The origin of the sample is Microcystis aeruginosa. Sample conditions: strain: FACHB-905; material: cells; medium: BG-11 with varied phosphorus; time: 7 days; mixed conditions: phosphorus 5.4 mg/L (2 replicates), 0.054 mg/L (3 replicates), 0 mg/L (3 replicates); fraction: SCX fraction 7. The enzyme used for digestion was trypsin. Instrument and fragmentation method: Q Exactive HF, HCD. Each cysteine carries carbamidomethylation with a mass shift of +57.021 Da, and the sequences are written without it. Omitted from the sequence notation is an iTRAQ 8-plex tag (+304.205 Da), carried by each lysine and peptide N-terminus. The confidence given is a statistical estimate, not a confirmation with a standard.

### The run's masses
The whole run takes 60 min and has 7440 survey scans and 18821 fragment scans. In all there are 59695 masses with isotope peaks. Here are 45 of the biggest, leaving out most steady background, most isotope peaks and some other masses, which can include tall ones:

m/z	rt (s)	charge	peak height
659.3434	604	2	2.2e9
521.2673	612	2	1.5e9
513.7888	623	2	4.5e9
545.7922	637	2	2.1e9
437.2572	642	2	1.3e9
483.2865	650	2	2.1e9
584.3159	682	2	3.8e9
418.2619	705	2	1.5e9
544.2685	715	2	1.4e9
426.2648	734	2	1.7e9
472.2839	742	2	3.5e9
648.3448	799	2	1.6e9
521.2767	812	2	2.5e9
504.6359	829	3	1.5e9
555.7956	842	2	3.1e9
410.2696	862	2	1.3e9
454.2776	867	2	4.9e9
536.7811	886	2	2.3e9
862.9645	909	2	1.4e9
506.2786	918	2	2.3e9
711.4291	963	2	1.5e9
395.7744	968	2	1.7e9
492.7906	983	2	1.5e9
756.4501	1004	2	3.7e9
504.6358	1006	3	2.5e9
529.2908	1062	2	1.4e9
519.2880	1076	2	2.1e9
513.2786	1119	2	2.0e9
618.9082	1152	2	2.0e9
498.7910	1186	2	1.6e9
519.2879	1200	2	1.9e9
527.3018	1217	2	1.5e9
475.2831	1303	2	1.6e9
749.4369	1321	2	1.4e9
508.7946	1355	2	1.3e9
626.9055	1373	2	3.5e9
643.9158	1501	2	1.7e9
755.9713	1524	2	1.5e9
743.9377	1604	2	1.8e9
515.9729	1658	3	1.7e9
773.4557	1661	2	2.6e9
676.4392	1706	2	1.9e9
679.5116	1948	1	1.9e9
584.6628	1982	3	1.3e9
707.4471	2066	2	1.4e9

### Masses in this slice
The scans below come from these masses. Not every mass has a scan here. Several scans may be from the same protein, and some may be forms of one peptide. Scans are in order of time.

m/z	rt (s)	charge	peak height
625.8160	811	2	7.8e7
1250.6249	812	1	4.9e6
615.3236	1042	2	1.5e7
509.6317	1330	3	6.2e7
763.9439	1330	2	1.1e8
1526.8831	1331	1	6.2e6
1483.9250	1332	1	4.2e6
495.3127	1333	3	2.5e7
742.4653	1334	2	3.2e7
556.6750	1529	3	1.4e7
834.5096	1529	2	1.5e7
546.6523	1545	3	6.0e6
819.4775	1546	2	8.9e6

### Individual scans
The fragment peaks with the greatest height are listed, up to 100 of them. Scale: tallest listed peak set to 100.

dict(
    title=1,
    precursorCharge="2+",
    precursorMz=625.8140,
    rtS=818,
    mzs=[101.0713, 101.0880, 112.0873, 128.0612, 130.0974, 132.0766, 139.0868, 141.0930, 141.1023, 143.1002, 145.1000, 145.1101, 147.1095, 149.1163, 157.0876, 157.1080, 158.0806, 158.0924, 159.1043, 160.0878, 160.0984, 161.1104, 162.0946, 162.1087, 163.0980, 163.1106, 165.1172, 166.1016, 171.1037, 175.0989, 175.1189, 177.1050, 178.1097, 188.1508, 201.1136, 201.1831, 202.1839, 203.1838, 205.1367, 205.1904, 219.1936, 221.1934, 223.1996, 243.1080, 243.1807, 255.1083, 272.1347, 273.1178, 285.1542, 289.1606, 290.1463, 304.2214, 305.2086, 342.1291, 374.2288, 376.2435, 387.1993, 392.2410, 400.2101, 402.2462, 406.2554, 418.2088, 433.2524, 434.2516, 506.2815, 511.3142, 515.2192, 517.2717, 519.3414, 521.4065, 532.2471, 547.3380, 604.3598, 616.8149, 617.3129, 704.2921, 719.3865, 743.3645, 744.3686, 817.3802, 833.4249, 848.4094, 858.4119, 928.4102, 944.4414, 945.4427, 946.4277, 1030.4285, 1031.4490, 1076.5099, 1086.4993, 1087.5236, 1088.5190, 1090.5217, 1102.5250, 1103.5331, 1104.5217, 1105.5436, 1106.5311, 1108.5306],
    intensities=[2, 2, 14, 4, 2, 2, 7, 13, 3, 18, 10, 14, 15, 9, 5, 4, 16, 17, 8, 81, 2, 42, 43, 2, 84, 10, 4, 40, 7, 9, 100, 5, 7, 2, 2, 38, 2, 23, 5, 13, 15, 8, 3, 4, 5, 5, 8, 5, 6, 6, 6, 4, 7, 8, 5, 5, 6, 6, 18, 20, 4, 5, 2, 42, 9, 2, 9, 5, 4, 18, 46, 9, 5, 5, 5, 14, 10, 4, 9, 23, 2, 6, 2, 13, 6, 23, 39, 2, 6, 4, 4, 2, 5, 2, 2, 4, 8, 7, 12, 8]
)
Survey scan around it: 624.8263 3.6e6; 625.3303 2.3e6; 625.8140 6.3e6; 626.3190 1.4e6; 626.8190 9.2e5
Peptide call: ELGDNQDR
Conf.: secure, 99%
From: dITP/XTP pyrophosphatase (MAE_08200, B0JQI3)
Explained peaks:
175.1189 → y1
532.2471 → y4
434.2516 → b1
817.3802 → y7
158.0924 → y1-NH3
704.2921 → y6
112.0873 → R-NH3 immonium
719.3865 → b4
515.2192 → y4-NH3
547.3380 → b2
272.1347 → y2-H2O
290.1463 → y2
604.3598 → b3
273.1178 → y2-NH3
617.3129 → precursor-NH3 2+
418.2088 → y3
616.8149 → precursor-H2O 2+
406.2554 → a1
1076.5099 → b7
519.3414 → a2
157.1080 → y1-H2O
101.0713 → Q immonium
833.4249 → b5

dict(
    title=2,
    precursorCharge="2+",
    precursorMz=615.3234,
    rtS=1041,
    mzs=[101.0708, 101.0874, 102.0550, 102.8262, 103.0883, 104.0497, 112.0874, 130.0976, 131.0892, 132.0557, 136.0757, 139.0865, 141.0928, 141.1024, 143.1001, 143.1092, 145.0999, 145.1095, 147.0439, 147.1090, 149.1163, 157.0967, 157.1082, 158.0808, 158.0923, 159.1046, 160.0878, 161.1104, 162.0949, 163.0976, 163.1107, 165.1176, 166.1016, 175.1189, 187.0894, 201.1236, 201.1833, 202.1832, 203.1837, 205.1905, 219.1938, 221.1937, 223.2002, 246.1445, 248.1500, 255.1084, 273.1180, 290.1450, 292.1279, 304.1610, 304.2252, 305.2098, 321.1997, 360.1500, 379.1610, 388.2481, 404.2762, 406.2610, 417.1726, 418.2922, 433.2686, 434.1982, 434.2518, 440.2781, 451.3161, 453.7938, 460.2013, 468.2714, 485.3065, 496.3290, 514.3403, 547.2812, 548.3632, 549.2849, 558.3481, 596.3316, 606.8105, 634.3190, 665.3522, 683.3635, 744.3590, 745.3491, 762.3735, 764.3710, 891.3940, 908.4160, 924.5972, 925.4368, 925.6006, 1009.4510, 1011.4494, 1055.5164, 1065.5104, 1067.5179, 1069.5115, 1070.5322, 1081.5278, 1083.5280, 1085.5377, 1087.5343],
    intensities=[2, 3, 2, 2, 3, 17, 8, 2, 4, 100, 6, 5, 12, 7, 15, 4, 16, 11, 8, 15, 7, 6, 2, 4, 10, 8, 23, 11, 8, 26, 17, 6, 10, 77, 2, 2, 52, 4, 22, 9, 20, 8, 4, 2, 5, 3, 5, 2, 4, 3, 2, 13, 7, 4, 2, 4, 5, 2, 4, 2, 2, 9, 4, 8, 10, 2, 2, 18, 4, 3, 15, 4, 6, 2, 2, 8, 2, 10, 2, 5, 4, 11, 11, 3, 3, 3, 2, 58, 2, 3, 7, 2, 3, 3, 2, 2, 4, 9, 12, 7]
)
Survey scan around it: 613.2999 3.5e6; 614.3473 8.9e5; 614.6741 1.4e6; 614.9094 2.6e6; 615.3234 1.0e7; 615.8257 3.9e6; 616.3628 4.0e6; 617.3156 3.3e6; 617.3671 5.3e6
Peptide call: YQSLGSDR
Conf.: secure, 99%
From: Endonuclease/exonuclease/phosphatase domain-containing protein (MAE_45930, B0JUG7)
Explained peaks:
175.1189 → y1
468.2714 → b1
305.2098 → cleaved tag
745.3491 → y7-NH3
762.3735 → y7
634.3190 → y6
158.0923 → y1-NH3
434.1982 → y4
440.2781 → a1
112.0874 → R-NH3 immonium
596.3316 → b2
136.0757 → Y immonium
273.1180 → y2-NH3
683.3635 → b3
547.2812 → y5
360.1500 → y3-NH3
417.1726 → y4-NH3
744.3590 → y7-H2O
157.1082 → y1-H2O
101.0708 → Q immonium
606.8105 → precursor-NH3 2+
1055.5164 → b7
665.3522 → b3-H2O
290.1450 → y2

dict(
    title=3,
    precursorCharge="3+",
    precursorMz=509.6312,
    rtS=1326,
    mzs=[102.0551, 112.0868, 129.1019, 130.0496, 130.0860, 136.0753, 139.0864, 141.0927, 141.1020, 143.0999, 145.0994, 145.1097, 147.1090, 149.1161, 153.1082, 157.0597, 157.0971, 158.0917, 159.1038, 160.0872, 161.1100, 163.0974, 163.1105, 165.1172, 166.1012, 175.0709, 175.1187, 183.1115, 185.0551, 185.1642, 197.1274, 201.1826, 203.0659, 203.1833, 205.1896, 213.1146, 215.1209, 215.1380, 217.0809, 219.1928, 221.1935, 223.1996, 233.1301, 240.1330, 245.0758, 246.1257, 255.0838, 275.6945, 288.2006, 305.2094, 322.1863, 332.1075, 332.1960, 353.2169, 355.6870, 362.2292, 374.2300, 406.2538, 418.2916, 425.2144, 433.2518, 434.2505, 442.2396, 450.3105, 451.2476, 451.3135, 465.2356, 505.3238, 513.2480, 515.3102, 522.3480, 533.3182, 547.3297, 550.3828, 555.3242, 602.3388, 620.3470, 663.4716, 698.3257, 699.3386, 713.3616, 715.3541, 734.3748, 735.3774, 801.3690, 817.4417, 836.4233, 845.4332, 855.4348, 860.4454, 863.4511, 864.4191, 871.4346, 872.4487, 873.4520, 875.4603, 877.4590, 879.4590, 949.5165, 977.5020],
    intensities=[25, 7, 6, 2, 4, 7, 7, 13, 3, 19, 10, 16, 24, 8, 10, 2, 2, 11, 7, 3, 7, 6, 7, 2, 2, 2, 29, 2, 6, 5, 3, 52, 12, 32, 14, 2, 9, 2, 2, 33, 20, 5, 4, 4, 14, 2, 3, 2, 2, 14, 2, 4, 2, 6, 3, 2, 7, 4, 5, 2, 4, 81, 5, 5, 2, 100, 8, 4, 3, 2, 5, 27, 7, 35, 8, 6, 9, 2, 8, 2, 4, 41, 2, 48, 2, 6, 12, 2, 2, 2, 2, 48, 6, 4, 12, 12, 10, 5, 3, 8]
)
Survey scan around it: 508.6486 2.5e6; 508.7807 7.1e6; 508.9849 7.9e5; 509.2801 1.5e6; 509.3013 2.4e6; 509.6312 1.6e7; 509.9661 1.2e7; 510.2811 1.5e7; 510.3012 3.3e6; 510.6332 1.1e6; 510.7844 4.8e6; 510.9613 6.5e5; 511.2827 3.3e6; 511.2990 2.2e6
Peptide call: EVSDELVK
Conf.: secure, 99%
From: Phasin family protein (MAE_54370, B0JGJ3)
Explained peaks:
451.3135 → y1
434.2505 → b1
735.3774 → b4
864.4191 → b5
550.3828 → y2
533.3182 → b2
102.0551 → E immonium
305.2094 → cleaved tag
836.4233 → a5
620.3470 → b3
977.5020 → b6
547.3297 → y7 2+
602.3388 → b3-H2O
406.2538 → a1
505.3238 → a2
332.1075 → int(SDE)
515.3102 → b2-H2O
275.6945 → y2 2+
663.4716 → y3
332.1960 → y6 3+

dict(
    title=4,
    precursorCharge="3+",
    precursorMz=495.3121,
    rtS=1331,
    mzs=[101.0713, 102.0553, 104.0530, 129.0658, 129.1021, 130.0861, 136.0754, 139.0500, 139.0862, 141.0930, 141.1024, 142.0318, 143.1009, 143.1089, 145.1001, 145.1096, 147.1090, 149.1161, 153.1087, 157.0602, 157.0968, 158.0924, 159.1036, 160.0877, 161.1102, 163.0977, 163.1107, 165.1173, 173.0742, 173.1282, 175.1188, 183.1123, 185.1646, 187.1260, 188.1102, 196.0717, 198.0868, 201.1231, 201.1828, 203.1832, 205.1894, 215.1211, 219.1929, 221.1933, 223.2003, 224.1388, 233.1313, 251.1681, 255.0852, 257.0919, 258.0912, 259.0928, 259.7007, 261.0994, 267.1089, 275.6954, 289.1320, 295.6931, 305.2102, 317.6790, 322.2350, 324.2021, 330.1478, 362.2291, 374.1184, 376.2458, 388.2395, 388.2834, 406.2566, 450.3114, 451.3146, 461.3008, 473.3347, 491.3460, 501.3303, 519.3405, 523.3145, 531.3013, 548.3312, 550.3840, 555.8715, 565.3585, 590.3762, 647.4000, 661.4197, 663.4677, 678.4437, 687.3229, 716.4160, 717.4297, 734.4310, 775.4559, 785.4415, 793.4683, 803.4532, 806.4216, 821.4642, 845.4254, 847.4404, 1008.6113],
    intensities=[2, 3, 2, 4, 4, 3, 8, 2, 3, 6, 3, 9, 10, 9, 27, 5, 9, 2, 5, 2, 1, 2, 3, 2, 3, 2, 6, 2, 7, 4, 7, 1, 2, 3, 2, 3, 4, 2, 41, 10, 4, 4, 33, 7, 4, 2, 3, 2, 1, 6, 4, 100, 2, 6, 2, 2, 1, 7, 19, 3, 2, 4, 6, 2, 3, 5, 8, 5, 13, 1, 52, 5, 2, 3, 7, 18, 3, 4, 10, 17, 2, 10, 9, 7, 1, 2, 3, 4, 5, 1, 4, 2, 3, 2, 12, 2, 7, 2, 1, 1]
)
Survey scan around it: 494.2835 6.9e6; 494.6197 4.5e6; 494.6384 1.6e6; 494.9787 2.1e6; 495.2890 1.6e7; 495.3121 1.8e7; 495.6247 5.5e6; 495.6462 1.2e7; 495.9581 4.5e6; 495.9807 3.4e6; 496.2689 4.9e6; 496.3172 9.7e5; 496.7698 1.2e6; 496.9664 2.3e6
Peptide call: TIAGSSLVK
Conf.: secure, 99%
From: Arginine biosynthesis bifunctional protein ArgJ (argJ, B0JYC7)
Explained peaks:
451.3146 → y1
305.2102 → cleaved tag
519.3405 → b2
550.3840 → y2
406.2566 → b1
803.4532 → b6-H2O
590.3762 → b3
647.4000 → b4
501.3303 → b2-H2O
821.4642 → b6
716.4160 → b5-H2O
734.4310 → b5
491.3460 → a2
793.4683 → a6
275.6954 → y2 2+
663.4677 → y3

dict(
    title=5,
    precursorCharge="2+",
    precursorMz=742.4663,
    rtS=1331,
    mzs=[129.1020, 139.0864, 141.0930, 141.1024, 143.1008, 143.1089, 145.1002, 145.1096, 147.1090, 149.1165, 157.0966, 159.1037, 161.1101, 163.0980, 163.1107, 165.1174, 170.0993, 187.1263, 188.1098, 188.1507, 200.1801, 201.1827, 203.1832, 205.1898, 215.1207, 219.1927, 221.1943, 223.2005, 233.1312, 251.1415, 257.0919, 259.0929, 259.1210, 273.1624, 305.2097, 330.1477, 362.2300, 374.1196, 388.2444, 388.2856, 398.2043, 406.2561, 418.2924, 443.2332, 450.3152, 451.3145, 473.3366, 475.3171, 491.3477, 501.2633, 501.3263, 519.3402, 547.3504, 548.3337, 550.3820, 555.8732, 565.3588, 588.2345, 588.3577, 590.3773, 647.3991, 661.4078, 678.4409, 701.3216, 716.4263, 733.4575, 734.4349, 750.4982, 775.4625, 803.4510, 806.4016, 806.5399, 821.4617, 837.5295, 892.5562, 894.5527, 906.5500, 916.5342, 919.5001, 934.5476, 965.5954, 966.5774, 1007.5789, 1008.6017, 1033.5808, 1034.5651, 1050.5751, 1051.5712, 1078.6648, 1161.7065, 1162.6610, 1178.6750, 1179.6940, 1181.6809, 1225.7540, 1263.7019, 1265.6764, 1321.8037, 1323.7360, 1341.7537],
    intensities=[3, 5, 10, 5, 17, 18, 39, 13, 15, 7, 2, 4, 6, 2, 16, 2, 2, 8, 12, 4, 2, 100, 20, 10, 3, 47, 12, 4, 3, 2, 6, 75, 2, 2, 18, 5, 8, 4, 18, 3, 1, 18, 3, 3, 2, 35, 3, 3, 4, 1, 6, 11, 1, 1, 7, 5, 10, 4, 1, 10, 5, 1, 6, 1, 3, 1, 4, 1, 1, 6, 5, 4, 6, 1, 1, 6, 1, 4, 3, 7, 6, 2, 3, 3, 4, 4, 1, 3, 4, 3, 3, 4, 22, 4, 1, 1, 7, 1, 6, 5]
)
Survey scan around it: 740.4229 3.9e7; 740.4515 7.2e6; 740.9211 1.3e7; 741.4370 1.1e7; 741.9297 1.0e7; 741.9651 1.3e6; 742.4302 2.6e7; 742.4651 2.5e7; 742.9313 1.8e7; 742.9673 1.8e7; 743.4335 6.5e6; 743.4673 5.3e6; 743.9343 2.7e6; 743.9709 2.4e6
Same neutral mass as scan 4, at another charge and at about the same time. Shared peaks include scan 4's b1, b2, b3, b4, b5, b6, y1 and y2.
Peptide call: TIAGSSLVK
Conf.: secure, 99%
From: Arginine biosynthesis bifunctional protein ArgJ (argJ, B0JYC7)
Explained peaks:
451.3145 → y1
305.2097 → cleaved tag
406.2561 → b1
519.3402 → b2
590.3773 → b3
934.5476 → b7
550.3820 → y2
894.5527 → y6
803.4510 → b6-H2O
965.5954 → y7
501.3263 → b2-H2O
821.4617 → b6
647.3991 → b4
916.5342 → b7-H2O
1078.6648 → y8
734.4349 → b5
491.3477 → a2
716.4263 → b5-H2O
750.4982 → y4
906.5500 → a7
837.5295 → y5
733.4575 → precursor-H2O 2+

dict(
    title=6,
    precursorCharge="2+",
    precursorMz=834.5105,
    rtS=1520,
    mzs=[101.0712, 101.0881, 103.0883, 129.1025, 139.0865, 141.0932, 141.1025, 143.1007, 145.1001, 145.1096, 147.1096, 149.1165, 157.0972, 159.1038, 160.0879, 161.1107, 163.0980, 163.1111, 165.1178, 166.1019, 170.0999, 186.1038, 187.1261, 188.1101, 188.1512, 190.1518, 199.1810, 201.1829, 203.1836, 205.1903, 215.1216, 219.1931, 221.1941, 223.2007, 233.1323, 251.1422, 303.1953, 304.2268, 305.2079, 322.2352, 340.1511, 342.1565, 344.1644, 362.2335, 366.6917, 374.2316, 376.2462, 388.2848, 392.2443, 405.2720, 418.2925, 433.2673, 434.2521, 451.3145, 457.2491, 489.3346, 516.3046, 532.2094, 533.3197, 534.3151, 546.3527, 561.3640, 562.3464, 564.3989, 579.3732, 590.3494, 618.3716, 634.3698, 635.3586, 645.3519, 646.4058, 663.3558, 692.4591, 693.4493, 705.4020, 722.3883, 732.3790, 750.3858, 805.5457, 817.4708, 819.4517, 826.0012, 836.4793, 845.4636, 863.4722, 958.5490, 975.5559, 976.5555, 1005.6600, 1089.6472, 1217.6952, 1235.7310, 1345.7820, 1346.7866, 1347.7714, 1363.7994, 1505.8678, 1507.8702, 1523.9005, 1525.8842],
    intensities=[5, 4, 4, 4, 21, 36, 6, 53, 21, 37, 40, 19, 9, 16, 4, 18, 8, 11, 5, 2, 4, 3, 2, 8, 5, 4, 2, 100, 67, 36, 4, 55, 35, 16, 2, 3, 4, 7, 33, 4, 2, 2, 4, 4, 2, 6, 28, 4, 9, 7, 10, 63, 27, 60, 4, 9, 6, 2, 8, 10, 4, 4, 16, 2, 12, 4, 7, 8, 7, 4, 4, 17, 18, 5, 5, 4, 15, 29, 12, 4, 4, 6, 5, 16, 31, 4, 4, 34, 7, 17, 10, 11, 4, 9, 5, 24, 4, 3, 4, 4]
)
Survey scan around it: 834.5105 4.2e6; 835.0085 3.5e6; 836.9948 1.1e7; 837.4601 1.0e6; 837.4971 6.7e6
Peptide call: QTESILLQK
Conf.: secure, 99%
From: Pyruvate kinase (MAE_55440, B0JGV0)
Explained peaks:
433.2673 → b1
451.3145 → y1
976.5555 → b6
305.2079 → cleaved tag
863.4722 → b5
750.3858 → b4
692.4591 → y3
663.3558 → b3
1089.6472 → b7
562.3464 → y2-NH3
845.4636 → b5-H2O
732.3790 → b4-H2O
579.3732 → y2
805.5457 → y4
1235.7310 → y8
534.3151 → b2
1217.6952 → b8
405.2720 → a1
635.3586 → a3
618.3716 → y8 2+
1005.6600 → y6
516.3046 → b2-H2O
826.0012 → precursor-NH3 2+
101.0712 → Q immonium
645.3519 → b3-H2O
561.3640 → y2-H2O
958.5490 → b6-H2O
722.3883 → a4

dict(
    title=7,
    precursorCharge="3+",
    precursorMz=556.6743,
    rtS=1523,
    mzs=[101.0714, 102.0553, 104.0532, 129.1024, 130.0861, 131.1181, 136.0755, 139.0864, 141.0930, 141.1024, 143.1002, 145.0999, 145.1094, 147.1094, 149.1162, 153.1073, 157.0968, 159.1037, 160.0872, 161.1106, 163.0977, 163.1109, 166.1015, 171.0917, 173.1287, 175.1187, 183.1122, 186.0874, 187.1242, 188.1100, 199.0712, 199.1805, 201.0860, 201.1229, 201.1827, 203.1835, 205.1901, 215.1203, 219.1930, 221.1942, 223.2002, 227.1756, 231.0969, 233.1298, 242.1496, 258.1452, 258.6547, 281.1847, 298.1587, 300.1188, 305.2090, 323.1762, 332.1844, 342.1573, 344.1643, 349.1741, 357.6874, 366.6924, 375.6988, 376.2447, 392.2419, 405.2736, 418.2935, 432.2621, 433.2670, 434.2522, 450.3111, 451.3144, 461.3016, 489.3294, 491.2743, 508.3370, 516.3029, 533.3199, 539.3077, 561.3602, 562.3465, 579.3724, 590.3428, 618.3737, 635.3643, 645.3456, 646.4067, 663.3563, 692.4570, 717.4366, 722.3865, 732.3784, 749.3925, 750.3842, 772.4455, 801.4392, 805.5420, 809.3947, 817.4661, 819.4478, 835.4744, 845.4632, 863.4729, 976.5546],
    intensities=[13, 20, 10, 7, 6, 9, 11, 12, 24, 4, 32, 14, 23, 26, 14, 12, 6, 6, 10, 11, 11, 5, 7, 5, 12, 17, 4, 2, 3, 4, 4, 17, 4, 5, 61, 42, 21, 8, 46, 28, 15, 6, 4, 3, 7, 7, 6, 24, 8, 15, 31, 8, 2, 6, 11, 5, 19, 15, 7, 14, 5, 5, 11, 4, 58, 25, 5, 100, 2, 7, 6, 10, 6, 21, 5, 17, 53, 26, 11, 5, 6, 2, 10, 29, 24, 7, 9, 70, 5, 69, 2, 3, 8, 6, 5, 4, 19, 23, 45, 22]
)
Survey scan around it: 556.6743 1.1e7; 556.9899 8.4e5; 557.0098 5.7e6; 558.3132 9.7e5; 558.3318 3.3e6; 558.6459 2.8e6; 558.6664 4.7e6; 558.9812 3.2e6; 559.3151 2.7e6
The same neutral mass as scan 6, at another charge and at about the same time. The peaks in common include scan 6's b4, b5, b6, y1, y2, y3, y4 and y8 2+.
Peptide call: QTESILLQK
Conf.: secure, 99%
From: Pyruvate kinase (MAE_55440, B0JGV0)
Explained peaks:
451.3144 → y1
732.3784 → b4-H2O
750.3842 → b4
433.2670 → b1
562.3465 → y2-NH3
863.4729 → b5
305.2090 → cleaved tag
663.3563 → b3
579.3724 → y2
692.4570 → y3
845.4632 → b5-H2O
976.5546 → b6
102.0553 → E immonium
835.4744 → a5
561.3602 → y2-H2O
101.0714 → Q immonium
805.5420 → y4
516.3029 → b2-H2O
635.3643 → a3
618.3737 → y8 2+
405.2736 → a1
645.3456 → b3-H2O

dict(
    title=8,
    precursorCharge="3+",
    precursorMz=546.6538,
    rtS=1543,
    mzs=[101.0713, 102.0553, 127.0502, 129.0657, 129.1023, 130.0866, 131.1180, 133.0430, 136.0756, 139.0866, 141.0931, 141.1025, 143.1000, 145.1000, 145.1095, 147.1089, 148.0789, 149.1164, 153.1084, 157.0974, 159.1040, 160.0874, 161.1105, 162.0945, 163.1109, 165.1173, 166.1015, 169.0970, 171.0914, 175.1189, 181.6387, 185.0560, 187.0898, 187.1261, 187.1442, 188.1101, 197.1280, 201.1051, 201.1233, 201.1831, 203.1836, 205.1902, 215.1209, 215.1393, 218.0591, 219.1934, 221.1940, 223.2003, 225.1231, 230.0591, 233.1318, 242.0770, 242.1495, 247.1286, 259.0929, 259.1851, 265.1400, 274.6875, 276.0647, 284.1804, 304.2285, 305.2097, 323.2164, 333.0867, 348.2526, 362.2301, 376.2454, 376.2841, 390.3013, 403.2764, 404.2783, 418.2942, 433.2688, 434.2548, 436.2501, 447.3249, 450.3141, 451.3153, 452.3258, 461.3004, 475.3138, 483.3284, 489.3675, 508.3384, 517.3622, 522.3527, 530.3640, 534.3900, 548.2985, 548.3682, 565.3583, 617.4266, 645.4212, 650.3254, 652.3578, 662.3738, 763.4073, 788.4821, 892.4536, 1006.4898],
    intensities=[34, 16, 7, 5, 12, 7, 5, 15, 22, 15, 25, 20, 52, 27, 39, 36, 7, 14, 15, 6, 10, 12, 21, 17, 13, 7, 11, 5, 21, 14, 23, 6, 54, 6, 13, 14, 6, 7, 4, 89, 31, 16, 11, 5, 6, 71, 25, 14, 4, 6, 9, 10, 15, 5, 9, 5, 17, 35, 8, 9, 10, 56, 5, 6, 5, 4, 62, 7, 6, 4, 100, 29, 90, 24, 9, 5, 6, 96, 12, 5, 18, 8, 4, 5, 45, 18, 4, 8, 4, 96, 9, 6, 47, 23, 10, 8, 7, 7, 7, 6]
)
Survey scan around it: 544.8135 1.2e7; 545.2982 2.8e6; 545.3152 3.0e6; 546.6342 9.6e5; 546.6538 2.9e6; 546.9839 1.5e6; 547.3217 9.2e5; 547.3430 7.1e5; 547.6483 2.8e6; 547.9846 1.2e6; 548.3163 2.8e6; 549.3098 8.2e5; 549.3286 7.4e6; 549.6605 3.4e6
Peptide call: VLQIGCDPK
Conf.: probable, 95%
From: Light-independent protochlorophyllide reductase iron-sulfur ATP-binding protein (chlL, B0JVB1)
Explained peaks:
404.2783 → b1
548.3682 → y2
451.3153 → y1
305.2097 → cleaved tag
645.4212 → b3
517.3622 → b2
274.6875 → y2 2+
101.0713 → Q immonium
133.0430 → C(cam) immonium
376.2841 → a1
333.0867 → int(GCD)
617.4266 → a3
489.3675 → a2

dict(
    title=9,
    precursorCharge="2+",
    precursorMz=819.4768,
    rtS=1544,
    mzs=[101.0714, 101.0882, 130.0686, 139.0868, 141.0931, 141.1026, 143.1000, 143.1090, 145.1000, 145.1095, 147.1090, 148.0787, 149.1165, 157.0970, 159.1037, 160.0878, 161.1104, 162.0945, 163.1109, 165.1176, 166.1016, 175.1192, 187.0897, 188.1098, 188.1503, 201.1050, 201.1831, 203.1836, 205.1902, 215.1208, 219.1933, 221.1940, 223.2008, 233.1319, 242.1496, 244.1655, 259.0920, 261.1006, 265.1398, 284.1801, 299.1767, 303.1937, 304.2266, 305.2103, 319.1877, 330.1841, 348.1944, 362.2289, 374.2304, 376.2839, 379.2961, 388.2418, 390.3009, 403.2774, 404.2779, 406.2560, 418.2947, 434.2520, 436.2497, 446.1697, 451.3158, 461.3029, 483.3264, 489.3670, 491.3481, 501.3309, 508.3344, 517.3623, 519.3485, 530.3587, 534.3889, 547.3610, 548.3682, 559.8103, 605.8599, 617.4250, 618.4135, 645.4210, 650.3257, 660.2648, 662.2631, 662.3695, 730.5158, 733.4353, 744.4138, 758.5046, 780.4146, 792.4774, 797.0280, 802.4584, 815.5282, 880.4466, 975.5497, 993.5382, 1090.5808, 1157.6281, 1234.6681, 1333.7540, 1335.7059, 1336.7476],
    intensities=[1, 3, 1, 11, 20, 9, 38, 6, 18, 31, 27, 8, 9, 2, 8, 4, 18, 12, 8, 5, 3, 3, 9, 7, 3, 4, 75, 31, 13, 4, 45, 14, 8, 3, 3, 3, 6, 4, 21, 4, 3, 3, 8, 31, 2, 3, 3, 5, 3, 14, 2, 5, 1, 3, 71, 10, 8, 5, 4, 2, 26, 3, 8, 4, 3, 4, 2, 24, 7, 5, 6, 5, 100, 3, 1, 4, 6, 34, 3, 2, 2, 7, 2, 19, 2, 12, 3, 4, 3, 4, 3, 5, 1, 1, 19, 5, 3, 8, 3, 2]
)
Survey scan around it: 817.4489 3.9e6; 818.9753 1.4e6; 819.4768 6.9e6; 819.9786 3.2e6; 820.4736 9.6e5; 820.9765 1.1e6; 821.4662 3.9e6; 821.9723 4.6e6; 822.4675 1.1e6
Same neutral mass as scan 8, in a different charge state and at about the same time. Recurring here: scan 8's b1, b2, b3, y1 and y2.
Peptide call: VLQIGCDPK
Conf.: secure, 99%
From: Light-independent protochlorophyllide reductase iron-sulfur ATP-binding protein (chlL, B0JVB1)
Explained peaks:
548.3682 → y2
404.2779 → b1
645.4210 → b3
305.2103 → cleaved tag
451.3158 → y1
517.3623 → b2
1090.5808 → b7
376.2839 → a1
758.5046 → b4
880.4466 → y5
530.3587 → y2-H2O
489.3670 → a2
617.4250 → a3
815.5282 → b5
1234.6681 → y8
446.1697 → int(IGCD)
975.5497 → b6
101.0714 → Q immonium
993.5382 → y6

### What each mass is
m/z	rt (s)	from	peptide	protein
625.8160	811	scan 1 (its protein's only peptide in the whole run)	ELGDNQDR	dITP/XTP pyrophosphatase (B0JQI3) (rests on one peptide)
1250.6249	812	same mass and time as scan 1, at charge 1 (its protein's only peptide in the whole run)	ELGDNQDR	dITP/XTP pyrophosphatase (B0JQI3) (rests on one peptide)
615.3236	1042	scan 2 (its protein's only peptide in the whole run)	YQSLGSDR	Endonuclease/exonuclease/phosphatase domain-containing protein (B0JUG7) (rests on one peptide)
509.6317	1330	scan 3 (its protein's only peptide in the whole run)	EVSDELVK	Phasin family protein (B0JGJ3) (rests on one peptide)
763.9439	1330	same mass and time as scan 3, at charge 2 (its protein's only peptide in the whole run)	EVSDELVK	Phasin family protein (B0JGJ3) (rests on one peptide)
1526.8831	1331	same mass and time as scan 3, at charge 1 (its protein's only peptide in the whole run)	EVSDELVK	Phasin family protein (B0JGJ3) (rests on one peptide)
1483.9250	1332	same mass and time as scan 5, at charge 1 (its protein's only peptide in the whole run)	TIAGSSLVK	argJ (rests on one peptide)
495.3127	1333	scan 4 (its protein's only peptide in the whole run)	TIAGSSLVK	argJ (rests on one peptide)
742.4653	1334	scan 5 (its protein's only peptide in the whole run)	TIAGSSLVK	argJ (rests on one peptide)
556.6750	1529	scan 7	QTESILLQK	Pyruvate kinase (B0JGV0)
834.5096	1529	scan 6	QTESILLQK	Pyruvate kinase (B0JGV0)
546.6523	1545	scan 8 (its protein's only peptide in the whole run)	VLQIGCDPK	chlL (rests on one peptide)
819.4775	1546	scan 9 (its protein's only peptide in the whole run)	VLQIGCDPK	chlL (rests on one peptide)